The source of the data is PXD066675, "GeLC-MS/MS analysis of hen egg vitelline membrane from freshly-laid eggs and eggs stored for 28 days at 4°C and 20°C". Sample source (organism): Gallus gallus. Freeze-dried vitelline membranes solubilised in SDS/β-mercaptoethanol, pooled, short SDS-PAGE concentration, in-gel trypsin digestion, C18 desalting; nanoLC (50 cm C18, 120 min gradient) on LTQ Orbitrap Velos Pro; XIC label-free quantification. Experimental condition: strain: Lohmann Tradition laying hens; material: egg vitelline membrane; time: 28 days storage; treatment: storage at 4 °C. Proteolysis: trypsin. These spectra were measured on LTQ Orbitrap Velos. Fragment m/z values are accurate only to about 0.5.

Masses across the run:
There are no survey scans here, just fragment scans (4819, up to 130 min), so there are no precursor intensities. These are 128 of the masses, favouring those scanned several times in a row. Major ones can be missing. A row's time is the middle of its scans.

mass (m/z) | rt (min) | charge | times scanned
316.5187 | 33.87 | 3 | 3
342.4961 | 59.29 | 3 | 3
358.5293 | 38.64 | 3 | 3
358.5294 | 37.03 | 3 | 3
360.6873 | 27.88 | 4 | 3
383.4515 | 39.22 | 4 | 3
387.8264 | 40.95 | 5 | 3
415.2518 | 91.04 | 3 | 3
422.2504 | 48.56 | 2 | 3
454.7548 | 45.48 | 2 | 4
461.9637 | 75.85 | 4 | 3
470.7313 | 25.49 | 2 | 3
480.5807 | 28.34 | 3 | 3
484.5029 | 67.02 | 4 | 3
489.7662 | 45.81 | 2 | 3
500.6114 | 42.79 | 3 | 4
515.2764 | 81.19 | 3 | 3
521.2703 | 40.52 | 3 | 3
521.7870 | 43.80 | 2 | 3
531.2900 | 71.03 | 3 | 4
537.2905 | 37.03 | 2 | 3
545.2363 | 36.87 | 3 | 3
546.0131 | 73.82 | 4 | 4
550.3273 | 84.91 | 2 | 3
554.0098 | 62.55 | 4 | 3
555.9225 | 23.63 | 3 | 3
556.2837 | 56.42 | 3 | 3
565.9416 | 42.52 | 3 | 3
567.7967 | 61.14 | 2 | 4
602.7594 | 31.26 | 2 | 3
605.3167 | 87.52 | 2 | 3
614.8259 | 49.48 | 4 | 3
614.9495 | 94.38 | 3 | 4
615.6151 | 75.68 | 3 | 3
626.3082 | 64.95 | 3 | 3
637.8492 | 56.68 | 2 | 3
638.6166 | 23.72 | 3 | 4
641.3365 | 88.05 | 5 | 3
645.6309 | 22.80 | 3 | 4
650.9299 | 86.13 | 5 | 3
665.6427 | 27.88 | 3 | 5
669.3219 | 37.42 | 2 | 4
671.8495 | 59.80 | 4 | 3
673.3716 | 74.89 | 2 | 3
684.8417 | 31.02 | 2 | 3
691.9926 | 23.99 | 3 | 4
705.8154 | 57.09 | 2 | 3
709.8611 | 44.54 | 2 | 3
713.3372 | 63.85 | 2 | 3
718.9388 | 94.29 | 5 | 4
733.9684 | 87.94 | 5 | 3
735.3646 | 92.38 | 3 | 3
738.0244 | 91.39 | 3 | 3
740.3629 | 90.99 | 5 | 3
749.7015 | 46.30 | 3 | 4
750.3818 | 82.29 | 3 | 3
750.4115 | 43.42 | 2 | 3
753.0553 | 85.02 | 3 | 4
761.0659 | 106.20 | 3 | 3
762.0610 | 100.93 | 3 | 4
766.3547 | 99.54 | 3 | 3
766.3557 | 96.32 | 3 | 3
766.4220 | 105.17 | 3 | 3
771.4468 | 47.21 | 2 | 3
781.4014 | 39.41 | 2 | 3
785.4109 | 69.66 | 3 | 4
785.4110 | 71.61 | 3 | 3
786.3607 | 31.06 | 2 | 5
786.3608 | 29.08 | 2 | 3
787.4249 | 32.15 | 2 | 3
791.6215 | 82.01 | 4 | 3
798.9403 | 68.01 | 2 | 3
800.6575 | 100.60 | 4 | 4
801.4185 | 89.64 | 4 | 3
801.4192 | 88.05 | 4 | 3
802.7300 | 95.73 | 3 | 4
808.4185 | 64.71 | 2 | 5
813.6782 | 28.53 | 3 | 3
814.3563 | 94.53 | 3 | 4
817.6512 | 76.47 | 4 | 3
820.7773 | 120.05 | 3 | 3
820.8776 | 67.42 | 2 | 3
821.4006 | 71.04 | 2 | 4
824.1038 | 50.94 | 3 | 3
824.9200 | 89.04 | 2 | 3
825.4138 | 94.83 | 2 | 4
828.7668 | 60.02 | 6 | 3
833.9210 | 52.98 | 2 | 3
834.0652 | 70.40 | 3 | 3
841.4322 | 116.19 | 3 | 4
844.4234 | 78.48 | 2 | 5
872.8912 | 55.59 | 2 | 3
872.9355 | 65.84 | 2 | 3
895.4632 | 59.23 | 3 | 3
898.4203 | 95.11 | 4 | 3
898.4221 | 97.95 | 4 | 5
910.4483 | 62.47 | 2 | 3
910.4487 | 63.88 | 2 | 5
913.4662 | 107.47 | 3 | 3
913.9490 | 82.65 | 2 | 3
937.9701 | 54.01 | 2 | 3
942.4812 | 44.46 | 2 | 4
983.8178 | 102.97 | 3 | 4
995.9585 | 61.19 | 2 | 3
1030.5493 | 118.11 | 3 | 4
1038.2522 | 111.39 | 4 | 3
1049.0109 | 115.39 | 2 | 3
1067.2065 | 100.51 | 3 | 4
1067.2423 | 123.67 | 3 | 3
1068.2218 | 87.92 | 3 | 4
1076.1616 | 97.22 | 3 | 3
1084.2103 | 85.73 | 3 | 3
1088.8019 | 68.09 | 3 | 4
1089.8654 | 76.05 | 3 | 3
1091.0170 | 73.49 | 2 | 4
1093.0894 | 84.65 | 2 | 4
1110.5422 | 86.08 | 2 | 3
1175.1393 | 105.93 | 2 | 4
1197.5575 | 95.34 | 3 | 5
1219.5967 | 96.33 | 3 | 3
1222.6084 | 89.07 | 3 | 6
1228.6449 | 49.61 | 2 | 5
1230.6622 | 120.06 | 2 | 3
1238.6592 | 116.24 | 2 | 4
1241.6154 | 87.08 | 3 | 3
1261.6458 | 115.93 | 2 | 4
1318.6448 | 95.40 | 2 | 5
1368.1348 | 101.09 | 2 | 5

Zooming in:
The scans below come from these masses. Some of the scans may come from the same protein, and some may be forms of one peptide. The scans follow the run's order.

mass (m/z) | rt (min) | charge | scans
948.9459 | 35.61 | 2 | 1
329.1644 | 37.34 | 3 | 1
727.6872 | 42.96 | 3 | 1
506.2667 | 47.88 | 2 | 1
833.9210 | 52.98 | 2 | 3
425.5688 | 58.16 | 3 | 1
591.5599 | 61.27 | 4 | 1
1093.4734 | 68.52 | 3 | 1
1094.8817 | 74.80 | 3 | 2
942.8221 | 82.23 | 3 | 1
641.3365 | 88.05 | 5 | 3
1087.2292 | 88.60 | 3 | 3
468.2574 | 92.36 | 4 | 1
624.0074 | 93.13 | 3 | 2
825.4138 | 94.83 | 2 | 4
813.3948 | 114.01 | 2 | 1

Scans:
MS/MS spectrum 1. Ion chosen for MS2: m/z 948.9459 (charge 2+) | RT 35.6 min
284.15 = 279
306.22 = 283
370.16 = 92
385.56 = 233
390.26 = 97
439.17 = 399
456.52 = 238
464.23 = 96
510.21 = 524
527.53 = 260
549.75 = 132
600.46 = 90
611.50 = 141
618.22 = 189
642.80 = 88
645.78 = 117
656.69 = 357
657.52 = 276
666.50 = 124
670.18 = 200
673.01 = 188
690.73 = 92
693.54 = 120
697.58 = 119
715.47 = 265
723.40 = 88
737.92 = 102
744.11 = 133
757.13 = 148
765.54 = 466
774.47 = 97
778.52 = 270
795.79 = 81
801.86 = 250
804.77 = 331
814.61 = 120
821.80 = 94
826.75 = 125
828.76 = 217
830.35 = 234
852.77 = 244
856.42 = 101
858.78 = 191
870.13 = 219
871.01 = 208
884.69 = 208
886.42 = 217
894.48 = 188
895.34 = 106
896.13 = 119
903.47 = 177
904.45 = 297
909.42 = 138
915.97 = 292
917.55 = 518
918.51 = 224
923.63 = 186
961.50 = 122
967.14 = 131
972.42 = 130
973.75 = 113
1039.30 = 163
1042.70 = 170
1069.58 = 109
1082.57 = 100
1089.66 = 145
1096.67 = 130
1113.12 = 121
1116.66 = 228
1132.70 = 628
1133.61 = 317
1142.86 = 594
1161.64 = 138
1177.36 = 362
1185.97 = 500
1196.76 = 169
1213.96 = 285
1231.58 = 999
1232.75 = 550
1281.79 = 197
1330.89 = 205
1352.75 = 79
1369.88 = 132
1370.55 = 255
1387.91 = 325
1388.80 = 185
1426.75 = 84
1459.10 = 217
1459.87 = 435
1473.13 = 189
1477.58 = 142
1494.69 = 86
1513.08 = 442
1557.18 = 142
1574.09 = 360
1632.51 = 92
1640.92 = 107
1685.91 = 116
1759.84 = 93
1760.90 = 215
Potential peptides:
1. HGEDAGVVC(cam)SGTAEAAPLR | 99%
Fragment assignments: y3 (385.56), y4 (456.52), y5 (527.53), y6 (656.69), y8 (828.76), y11 (1132.70), y12 (1231.58), y13 (1330.89), y14 (1387.91), y15 (1459.10), y16 (1574.09), y18 (1759.84), b4 (439.17), b5 (510.21), b7 (666.50), b8 (765.54), b11 (1069.58), b14 (1370.55), y14-H2O (1369.88), y17-NH3 (1685.91), b3-H2O (306.22), b14-H2O (1352.75), y11 isotope (1133.61), y12 isotope (1232.75), y14 isotope (1388.80)

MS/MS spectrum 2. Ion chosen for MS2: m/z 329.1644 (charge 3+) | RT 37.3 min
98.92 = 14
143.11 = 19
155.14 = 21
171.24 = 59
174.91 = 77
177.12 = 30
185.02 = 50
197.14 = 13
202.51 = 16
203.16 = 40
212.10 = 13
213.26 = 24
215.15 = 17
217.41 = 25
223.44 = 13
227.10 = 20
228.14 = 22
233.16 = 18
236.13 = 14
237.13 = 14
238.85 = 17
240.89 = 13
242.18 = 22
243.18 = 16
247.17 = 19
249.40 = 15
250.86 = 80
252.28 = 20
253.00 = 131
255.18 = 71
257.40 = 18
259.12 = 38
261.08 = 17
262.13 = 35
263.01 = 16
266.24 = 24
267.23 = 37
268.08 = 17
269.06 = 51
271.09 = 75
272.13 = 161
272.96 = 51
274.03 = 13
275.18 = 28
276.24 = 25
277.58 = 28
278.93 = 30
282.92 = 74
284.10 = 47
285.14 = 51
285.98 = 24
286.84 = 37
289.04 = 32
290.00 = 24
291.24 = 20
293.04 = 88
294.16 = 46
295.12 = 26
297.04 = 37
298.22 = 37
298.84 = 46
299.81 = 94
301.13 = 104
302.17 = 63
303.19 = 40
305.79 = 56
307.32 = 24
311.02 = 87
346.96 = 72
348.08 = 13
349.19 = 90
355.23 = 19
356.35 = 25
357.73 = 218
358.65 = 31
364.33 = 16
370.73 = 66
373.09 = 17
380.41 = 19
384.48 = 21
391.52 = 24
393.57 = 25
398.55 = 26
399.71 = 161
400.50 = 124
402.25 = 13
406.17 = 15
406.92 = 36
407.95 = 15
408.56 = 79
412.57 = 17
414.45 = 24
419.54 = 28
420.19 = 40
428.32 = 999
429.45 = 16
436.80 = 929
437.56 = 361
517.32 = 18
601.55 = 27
Potential peptides: unknown

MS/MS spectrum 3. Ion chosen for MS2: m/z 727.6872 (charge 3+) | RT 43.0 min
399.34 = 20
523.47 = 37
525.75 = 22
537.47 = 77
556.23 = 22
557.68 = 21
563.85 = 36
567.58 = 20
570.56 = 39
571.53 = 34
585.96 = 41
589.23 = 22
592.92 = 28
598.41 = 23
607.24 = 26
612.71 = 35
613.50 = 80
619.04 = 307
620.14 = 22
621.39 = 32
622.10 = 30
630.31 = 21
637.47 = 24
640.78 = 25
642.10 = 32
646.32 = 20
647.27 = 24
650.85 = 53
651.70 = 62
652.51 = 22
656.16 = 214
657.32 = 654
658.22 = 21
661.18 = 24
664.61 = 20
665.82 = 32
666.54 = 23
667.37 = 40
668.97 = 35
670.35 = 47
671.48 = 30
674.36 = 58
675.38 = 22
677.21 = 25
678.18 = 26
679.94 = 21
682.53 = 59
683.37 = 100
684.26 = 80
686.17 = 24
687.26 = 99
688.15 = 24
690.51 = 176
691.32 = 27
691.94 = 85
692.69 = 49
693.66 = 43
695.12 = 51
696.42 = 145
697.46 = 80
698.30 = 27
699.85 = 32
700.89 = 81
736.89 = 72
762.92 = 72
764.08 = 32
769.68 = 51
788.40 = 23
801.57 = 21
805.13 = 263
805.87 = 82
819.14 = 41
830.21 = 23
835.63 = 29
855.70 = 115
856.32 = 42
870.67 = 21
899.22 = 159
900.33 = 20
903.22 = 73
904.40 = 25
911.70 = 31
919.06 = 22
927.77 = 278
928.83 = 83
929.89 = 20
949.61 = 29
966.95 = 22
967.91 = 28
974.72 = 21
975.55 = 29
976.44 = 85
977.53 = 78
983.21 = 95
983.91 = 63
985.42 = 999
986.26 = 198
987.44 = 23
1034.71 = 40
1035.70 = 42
Potential peptides:
1. LVDGSTHC(cam)SGRIEVFYGQR | 99%
Fragment assignments: y5 (670.35), y11++ (656.16), y13++ (805.13), y14++ (855.70), y15++ (899.22), y16++ (927.77), y16+++ (619.04), y17++ (985.42), y17+++ (657.32)

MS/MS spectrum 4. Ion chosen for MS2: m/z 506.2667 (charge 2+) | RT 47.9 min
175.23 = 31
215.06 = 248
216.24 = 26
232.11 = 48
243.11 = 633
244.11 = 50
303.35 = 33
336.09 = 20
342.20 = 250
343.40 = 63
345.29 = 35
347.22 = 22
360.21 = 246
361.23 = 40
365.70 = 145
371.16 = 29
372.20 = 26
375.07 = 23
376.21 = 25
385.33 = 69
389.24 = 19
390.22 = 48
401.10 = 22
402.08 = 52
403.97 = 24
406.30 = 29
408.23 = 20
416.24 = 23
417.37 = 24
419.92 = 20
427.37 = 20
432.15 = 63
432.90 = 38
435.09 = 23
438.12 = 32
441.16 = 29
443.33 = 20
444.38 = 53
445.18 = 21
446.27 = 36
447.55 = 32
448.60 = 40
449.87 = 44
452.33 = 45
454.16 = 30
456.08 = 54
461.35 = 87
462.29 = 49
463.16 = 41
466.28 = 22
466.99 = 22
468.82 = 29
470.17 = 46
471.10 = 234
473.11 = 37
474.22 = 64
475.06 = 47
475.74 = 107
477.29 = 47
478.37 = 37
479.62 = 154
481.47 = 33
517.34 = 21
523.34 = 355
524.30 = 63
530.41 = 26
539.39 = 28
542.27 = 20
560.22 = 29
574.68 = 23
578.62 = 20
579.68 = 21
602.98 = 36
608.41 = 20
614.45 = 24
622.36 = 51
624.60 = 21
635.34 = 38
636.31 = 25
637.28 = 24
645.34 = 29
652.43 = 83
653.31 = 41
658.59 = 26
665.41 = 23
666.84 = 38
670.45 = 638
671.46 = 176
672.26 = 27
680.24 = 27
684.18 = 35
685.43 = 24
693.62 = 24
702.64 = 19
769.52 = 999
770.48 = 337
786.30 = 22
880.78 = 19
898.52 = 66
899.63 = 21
Potential peptides:
1. IEVFYGQR | 99%
Fragment assignments: y1 (175.23), y2 (303.35), y3 (360.21), y4 (523.34), y5 (670.45), y6 (769.52), y7 (898.52), b2 (243.11), b3 (342.20), b5 (652.43), a2 (215.06), a4 (461.35), y3 isotope (361.23), y4 isotope (524.30), y5 isotope (671.46), y6 isotope (770.48), y7 isotope (899.63)

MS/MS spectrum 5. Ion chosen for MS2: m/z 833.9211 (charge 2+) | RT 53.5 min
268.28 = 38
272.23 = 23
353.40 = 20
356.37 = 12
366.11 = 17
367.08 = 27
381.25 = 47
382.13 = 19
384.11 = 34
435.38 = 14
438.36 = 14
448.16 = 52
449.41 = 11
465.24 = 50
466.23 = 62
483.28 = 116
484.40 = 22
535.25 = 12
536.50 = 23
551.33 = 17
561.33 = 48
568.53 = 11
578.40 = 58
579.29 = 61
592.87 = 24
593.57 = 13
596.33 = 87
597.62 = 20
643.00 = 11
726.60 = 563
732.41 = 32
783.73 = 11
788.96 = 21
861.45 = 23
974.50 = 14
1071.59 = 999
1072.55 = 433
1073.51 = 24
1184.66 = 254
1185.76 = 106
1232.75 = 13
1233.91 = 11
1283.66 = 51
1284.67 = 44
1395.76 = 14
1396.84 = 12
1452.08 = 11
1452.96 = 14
Potential peptides:
1. TNPAVIPIEC(cam)HYPR | 99%
Fragment assignments: y2 (272.23), y3 (435.38), y5 (732.41), y6 (861.45), y8 (1071.59), y8++ (536.50), y9 (1184.66), y9++ (592.87), y10 (1283.66), y12++ (726.60), b4 (384.11), b5 (483.28), b6 (596.33), b11 (1232.75), b12 (1395.76), b4-NH3 (367.08), b5-H2O (465.24), b5-NH3 (466.23), b6-H2O (578.40), b6-NH3 (579.29), b5 isotope (484.40), y8 isotope (1072.55), y9 isotope (1185.76), b11 isotope (1233.91), y10 isotope (1284.67), b12 isotope (1396.84)

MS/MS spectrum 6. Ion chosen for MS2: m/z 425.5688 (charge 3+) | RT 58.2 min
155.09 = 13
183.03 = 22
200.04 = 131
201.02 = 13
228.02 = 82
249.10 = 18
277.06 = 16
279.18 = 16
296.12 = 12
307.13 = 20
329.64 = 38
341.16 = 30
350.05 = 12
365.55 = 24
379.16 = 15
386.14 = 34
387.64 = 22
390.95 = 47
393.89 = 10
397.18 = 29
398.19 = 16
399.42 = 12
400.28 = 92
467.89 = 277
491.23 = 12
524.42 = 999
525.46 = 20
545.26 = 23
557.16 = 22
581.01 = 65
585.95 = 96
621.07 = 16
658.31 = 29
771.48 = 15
Potential peptides:
1. NLIYITC(cam)HLK | 99%
Fragment assignments: y3 (397.18), y4 (557.16), y5 (658.31), y5++ (329.64), y6++ (386.14), y7++ (467.89), y8++ (524.42), y9++ (581.01), y9+++ (387.64), b2 (228.02), b3 (341.16), a2 (200.04)

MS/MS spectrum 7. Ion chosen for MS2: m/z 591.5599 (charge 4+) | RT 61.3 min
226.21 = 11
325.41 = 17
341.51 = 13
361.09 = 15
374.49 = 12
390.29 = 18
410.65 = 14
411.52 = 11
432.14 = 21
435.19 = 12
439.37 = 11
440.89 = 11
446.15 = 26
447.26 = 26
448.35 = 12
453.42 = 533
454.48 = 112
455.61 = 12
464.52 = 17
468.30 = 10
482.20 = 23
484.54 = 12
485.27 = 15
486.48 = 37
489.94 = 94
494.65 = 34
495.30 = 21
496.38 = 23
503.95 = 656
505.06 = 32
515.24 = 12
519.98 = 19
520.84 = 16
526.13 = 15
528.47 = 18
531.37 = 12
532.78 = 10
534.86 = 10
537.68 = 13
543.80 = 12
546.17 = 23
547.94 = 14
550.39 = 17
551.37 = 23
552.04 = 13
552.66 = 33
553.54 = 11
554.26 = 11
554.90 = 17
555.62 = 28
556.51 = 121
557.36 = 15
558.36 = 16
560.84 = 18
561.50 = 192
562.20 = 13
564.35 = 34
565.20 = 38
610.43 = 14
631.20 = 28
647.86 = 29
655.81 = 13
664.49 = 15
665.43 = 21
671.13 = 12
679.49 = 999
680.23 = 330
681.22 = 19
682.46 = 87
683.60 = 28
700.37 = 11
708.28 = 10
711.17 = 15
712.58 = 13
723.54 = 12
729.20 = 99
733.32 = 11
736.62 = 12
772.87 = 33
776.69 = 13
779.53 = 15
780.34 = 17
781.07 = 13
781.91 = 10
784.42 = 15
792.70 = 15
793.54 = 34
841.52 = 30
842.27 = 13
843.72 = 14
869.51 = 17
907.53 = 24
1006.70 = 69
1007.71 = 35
Potential peptides:
1. ERLPWPQVPGVM(ox)HPLNPSHR | 95%
Fragment assignments: y12++ (679.49), y12+++ (453.42), y13++ (729.20), y15++ (841.52), y15+++ (561.50), b5 (682.46), b7 (907.53), b8 (1006.70), b8++ (503.95), b5-NH3 (665.43), b5 isotope (683.60), b8 isotope (1007.71)

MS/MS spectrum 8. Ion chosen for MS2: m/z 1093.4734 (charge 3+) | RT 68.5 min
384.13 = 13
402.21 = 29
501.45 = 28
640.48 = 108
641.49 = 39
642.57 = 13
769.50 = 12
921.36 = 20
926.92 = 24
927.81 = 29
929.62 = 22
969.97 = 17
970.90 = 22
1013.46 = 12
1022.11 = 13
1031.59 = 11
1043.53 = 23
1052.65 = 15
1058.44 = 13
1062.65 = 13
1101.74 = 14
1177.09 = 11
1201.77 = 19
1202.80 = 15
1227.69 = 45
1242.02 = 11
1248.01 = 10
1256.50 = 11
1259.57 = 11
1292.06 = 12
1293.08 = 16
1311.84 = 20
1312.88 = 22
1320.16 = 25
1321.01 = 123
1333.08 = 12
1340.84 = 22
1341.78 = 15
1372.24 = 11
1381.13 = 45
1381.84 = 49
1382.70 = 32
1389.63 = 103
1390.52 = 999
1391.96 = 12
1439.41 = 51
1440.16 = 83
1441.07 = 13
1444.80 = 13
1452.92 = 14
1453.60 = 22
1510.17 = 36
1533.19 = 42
Potential peptides:
1. NTWVPVEGSRDVC(cam)NC(pam)C(cam)ETGNC(cam)EPPALSR | 35%
Fragment assignments: y6 (640.48), y8 (929.62), y9 (1043.53), y24++ (1389.63), y24+++ (926.92), y25++ (1439.41), b3 (402.21), b4 (501.45), b12 (1340.84), b22++ (1320.16), y6 isotope (641.49), b12 isotope (1341.78)

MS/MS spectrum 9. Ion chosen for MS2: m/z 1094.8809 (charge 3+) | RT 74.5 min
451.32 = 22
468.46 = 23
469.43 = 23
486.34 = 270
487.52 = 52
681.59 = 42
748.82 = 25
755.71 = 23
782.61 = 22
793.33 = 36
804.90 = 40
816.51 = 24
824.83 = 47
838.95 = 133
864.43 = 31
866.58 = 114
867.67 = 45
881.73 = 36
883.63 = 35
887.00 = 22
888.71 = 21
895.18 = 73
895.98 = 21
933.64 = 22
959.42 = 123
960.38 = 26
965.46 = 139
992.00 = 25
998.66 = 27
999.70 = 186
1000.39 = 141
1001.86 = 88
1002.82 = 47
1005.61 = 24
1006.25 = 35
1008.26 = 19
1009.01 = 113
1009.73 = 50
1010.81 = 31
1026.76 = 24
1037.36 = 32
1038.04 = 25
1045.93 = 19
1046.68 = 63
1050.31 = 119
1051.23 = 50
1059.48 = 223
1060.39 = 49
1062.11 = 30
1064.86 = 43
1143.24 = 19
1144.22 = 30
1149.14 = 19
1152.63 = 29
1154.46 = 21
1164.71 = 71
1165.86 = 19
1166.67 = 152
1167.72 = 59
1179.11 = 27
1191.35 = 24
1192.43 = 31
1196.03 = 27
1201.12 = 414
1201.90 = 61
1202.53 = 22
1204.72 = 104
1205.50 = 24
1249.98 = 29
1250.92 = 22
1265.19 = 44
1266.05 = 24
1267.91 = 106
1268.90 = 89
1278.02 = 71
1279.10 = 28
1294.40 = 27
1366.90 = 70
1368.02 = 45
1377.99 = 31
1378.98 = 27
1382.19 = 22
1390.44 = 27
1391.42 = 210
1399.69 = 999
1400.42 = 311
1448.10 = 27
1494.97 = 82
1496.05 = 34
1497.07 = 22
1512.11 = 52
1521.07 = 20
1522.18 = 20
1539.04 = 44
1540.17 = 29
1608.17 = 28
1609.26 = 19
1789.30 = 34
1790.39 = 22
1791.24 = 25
Potential peptides:
1. FAGDNRNLIYITC(cam)HLKVTPADQGPDPQNK | 99%
Fragment assignments: y4 (486.34), y8 (883.63), y9 (998.66), y11 (1166.67), y12 (1267.91), y13 (1366.90), y14 (1494.97), y15 (1608.17), b8 (888.71), b9 (1001.86), b10 (1164.71), b11 (1278.02), b13 (1539.04), b16++ (959.42), b17++ (1009.01), b18++ (1059.48), b25++ (1399.69), b26++ (1448.10), b27++ (1512.11), y4-H2O (468.46), y8-NH3 (866.58), b17-H2O++ (999.70), b18-H2O++ (1050.31), y4 isotope (487.52), y8-NH3 isotope (867.67), b9 isotope (1002.82), b10 isotope (1165.86), y11 isotope (1167.72), y12 isotope (1268.90), b11 isotope (1279.10), y13 isotope (1368.02), y14 isotope (1496.05), b13 isotope (1540.17), y15 isotope (1609.26)

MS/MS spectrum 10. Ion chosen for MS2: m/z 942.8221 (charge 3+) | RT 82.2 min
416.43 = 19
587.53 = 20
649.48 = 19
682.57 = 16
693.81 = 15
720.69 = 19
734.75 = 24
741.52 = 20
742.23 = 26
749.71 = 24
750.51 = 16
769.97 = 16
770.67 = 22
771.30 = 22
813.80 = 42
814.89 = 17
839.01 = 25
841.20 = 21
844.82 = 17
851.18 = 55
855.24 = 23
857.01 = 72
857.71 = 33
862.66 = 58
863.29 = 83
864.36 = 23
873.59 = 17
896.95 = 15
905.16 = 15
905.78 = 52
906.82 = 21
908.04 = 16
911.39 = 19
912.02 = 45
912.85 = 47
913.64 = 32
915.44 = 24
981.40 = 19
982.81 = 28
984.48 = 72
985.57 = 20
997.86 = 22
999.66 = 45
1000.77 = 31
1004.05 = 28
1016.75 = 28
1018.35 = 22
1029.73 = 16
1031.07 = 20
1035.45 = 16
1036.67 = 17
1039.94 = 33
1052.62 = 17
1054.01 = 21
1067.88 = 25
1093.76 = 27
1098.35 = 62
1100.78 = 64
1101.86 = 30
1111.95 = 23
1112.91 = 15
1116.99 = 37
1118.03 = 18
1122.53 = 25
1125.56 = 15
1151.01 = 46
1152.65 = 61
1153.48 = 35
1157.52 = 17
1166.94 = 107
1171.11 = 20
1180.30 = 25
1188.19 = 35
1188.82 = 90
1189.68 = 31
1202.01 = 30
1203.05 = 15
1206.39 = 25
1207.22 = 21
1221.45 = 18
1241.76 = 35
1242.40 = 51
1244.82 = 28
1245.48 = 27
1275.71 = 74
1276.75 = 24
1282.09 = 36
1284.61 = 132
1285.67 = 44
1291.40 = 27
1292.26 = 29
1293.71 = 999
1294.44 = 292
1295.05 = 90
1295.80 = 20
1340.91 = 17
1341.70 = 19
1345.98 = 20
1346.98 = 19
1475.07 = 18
Potential peptides:
1. LKPIAAEVYEHTEGSTTSYYAVAVVK | 99%
Fragment assignments: y7 (749.71), y9 (999.66), y10 (1100.78), y13 (1345.98), y21++ (1152.65), y22++ (1188.19), y23++ (1244.82), b13++ (741.52), b22++ (1206.39), b23++ (1241.76), b24++ (1291.40), y24-H2O++ or y24-NH3++ (1284.61), y9 isotope (1000.77), y10 isotope (1101.86), y13 isotope (1346.98)

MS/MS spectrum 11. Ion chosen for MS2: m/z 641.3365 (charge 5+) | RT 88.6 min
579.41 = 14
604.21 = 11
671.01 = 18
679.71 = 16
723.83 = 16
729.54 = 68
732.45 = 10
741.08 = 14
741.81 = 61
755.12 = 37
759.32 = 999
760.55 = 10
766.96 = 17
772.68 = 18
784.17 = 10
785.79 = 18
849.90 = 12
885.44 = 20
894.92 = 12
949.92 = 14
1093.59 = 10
Potential peptides:
1. AVAGSHPVAVQC(cam)QEAQLVVTVHRDLFGTGR | 60%
Fragment assignments: none

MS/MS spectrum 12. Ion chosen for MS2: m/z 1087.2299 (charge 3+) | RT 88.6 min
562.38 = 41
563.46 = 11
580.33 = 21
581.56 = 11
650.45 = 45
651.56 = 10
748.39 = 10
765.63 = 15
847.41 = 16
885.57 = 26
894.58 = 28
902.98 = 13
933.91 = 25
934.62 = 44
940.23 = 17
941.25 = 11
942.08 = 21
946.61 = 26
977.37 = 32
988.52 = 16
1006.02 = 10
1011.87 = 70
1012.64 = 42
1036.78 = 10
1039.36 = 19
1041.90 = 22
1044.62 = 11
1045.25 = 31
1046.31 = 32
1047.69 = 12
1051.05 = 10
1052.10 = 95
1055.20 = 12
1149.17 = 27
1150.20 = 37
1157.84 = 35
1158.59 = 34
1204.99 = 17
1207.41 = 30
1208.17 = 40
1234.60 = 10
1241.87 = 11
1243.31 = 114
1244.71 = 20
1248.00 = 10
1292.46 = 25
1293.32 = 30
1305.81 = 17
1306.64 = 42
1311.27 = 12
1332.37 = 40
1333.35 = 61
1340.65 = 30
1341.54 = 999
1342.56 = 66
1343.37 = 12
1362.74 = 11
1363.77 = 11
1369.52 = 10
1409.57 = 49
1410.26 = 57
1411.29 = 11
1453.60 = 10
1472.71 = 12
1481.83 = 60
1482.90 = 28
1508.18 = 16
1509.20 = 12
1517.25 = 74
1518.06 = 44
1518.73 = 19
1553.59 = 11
Potential peptides:
1. (cam)-AVAGSHPVAVQC(cam)QEAQLVVTVHRDLFGTGR | 30%
2. AVAGSH(cam)PVAVQC(cam)QEAQLVVTVHRDLFGTGR | 5%
Fragment assignments (first sequence): y6 (650.45), y21++ (1207.41), y23++ (1292.46), y25++ (1409.57), b6 (580.33), b10 (946.61), b20++ (1052.10), y6 isotope (651.56)

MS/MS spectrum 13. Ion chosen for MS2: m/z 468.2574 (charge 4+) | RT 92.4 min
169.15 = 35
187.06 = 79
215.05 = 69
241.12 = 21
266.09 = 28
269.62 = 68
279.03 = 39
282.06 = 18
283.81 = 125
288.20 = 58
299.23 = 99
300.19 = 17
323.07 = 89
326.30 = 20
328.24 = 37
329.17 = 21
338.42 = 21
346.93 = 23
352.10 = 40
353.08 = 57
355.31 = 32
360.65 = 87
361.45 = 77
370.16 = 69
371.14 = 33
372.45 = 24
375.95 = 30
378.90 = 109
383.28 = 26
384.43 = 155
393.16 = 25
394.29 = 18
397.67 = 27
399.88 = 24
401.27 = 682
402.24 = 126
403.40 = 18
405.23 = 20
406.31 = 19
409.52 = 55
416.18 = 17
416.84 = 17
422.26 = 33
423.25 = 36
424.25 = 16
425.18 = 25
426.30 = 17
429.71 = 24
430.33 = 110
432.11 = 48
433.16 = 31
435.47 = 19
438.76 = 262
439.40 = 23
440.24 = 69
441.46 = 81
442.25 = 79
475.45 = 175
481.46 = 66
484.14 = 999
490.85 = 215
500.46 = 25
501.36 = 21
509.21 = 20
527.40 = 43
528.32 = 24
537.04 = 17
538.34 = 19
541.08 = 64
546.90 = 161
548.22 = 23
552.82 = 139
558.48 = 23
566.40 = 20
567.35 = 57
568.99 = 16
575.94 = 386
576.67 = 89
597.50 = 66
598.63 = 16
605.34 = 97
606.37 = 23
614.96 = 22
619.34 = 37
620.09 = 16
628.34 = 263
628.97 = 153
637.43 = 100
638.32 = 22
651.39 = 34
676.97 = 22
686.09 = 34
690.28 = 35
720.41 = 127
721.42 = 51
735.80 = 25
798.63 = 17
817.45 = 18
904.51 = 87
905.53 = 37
Potential peptides:
1. TLINYDPSPASNPVIIR | 99%
Fragment assignments: y2 (288.20), y3 (401.27), y4 (500.46), y5 (597.50), y5++ (299.23), y9++ (484.14), y10++ (527.40), y11++ (575.94), b3 (328.24), b5 (605.34), b6 (720.41), b6++ (360.65), b8 (904.51), b12++ (637.43), y3-H2O (383.28), b12-H2O++ (628.34), y3 isotope (402.24), y5 isotope (598.63), b5 isotope (606.37), b6 isotope (721.42), b8 isotope (905.53)

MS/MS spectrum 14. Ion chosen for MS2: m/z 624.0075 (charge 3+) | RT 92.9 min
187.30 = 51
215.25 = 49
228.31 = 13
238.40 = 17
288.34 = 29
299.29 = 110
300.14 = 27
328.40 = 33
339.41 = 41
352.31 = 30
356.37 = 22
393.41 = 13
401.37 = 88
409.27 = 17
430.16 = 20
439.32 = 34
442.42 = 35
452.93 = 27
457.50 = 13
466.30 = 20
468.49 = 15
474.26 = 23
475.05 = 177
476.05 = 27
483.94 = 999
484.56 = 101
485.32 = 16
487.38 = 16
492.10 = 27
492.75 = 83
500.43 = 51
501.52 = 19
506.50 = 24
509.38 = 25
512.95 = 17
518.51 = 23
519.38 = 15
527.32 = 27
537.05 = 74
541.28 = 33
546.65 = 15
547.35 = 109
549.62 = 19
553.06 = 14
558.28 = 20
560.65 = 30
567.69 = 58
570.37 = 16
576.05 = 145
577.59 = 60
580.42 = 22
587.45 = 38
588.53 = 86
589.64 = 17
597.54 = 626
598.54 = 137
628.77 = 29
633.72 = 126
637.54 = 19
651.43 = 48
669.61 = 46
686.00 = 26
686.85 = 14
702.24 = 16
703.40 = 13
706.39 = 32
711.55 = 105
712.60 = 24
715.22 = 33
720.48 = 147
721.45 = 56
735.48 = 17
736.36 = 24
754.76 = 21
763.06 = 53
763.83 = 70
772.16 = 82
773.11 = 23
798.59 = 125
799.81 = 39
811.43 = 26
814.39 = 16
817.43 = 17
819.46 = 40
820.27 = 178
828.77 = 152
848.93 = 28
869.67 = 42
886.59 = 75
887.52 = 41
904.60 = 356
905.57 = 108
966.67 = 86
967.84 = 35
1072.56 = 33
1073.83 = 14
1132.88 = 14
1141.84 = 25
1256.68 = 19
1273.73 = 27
Same neutral mass as scan 13, at another charge. Shared peaks include that scan's b8, y2, y3, y4, y5, y5++, y9++ and y11++.
Potential peptides:
1. TLINYDPSPASNPVIIR | 99%
Fragment assignments: y2 (288.34), y3 (401.37), y4 (500.43), y5 (597.54), y5++ (299.29), y6 (711.55), y6++ (356.37), y7 (798.59), y8 (869.67), y9 (966.67), y9++ (483.94), y11++ (576.05), y12++ (633.72), y14++ (772.16), y15++ (828.77), b2 (215.25), b3 (328.40), b4 (442.42), b6 (720.48), b8 (904.60), b8++ (452.93), b10 (1072.56), b10++ (537.05), b12 (1273.73), b13++ (686.00), y9-H2O++ (475.05), b5-H2O (587.45), a2 (187.30), y4 isotope (501.52), y5 isotope (598.54), y6 isotope (712.60), b6 isotope (721.45), b8 isotope (905.57), y9 isotope (967.84)

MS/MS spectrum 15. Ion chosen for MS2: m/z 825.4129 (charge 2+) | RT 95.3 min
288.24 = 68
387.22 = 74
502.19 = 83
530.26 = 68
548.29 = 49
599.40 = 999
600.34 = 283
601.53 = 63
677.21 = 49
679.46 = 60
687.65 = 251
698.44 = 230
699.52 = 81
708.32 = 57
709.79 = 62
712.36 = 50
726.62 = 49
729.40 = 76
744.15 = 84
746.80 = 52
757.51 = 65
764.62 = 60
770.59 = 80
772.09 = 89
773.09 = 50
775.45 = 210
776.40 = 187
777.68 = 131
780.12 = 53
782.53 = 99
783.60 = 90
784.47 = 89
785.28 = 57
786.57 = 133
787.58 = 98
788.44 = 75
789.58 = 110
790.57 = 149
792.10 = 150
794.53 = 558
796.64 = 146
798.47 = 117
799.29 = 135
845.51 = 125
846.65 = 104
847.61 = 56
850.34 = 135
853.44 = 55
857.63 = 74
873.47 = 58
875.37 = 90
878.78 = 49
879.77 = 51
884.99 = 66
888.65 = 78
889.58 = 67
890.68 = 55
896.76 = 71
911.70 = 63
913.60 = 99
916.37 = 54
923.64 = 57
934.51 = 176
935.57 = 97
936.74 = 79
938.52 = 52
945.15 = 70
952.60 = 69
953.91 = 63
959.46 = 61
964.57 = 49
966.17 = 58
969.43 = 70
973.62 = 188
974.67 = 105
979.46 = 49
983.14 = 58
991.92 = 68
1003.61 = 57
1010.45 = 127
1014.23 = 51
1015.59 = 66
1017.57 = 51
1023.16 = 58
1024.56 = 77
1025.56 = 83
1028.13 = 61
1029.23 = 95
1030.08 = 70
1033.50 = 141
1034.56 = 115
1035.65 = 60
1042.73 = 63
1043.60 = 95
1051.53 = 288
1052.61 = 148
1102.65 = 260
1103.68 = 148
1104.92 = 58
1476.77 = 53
Potential peptides:
1. EFTGLEQM(ox)VPDVIR | 99%
Fragment assignments: y2 (288.24), y3 (387.22), y5 (599.40), y6 (698.44), y7 (845.51), y8 (973.62), y9 (1102.65), y12++ (687.65), b5 (548.29), b6 (677.21), b8 (952.60), b9 (1051.53), b5-H2O (530.26), b8-H2O (934.51), b9-H2O (1033.50), y5 isotope (600.34), y6 isotope (699.52), b8-H2O isotope (935.57), y8 isotope (974.67), b9-H2O isotope (1034.56), b9 isotope (1052.61), y9 isotope (1103.68)

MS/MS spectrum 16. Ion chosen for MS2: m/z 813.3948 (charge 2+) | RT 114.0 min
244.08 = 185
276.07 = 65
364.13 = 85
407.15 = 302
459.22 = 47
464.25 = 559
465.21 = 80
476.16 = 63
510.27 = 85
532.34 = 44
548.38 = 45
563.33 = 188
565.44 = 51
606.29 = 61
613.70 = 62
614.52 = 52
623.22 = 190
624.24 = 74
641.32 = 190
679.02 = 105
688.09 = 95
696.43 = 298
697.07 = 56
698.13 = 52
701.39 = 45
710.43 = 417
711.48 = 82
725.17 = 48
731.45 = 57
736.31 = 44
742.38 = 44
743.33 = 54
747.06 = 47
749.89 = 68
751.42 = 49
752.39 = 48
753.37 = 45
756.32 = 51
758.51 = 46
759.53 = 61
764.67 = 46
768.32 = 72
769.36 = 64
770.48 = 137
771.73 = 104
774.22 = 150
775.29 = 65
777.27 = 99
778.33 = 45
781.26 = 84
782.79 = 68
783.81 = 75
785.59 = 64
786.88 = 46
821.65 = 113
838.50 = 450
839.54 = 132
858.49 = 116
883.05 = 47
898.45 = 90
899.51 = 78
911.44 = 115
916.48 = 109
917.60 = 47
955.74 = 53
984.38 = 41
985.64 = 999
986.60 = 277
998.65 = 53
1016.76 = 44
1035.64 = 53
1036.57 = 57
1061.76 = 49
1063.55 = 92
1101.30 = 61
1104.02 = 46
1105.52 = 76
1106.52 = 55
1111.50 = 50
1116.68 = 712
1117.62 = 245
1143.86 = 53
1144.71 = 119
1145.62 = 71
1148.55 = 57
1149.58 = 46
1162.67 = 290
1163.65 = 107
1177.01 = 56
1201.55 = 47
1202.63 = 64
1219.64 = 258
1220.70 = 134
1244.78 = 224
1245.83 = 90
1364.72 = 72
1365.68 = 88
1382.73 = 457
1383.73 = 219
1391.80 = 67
Potential peptides:
1. FSFQMFQFVGYPK | 99%
Fragment assignments: y2 (244.08), y3 (407.15), y4 (464.25), y5 (563.33), y6 (710.43), y7 (838.50), y8 (985.64), y9 (1116.68), y10 (1244.78), y11 (1391.80), y11++ (696.43), b4 (510.27), b5 (641.32), b7 (916.48), b8 (1063.55), b9 (1162.67), b10 (1219.64), b11 (1382.73), b3-H2O (364.13), b5-H2O (623.22), b6-H2O (770.48), b7-H2O (898.45), b9-H2O (1144.71), b10-H2O (1201.55), b10-NH3 (1202.63), b11-H2O (1364.72), b11-NH3 (1365.68), y4 isotope (465.21), y6 isotope (711.48), y7 isotope (839.54), b7 isotope (917.60), y8 isotope (986.60), y9 isotope (1117.62), b9 isotope (1163.65), b10 isotope (1220.70), y10 isotope (1245.83), b11 isotope (1383.73)

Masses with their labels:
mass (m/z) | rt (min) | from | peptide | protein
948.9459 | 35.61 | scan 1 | HGEDAGVVC(cam)SGTAEAAPLR | CD163L
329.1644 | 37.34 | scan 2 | unknown | -
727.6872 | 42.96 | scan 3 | LVDGSTHC(cam)SGRIEVFYGQR | CD163L
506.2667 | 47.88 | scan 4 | IEVFYGQR | CD163L
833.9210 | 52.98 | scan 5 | TNPAVIPIEC(cam)HYPR | ZP3
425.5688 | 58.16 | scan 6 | NLIYITC(cam)HLK | ZP3
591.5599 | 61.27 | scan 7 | ERLPWPQVPGVM(ox)HPLNPSHR | a variant or close relative of Ovocalyxin-32 (Q90YI1)
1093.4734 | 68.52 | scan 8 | NTWVPVEGSRDVC(cam)NC(pam)C(cam)ETGNC(cam)EPPALSR (only a guess) | ZP3, if the peptide is right
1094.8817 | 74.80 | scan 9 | FAGDNRNLIYITC(cam)HLKVTPADQGPDPQNK | ZP3
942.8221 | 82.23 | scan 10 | LKPIAAEVYEHTEGSTTSYYAVAVVK | Ovotransferrin (P02789)
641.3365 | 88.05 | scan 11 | AVAGSHPVAVQC(cam)QEAQLVVTVHRDLFGTGR (uncertain) | ZP3, if the peptide is right
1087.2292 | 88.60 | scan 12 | (cam)-AVAGSHPVAVQC(cam)QEAQLVVTVHRDLFGTGR (only a guess) | ZP3, if the peptide is right
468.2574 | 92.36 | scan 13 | TLINYDPSPASNPVIIR | ZP3
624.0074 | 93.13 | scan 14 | TLINYDPSPASNPVIIR | ZP3
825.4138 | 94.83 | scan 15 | EFTGLEQM(ox)VPDVIR | COCH
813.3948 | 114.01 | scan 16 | FSFQMFQFVGYPK | UMOD

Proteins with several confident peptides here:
- Scans 1, 3 and 4: 3 peptides of Soluble scavenger receptor cysteine-rich domain-containing protein SSC5D (CD163L, A0A8V0XR98). These scans cover residues 263-281 and 892-910 of its 1012 residues.
- Scans 5, 6, 9, 13 and 14: 4 peptides of Zona pellucida sperm-binding protein 3 (ZP3, P79762). These scans cover residues 126-156 and 283-311 of its 437 residues. Scans 8, 11 and 12 may belong here too.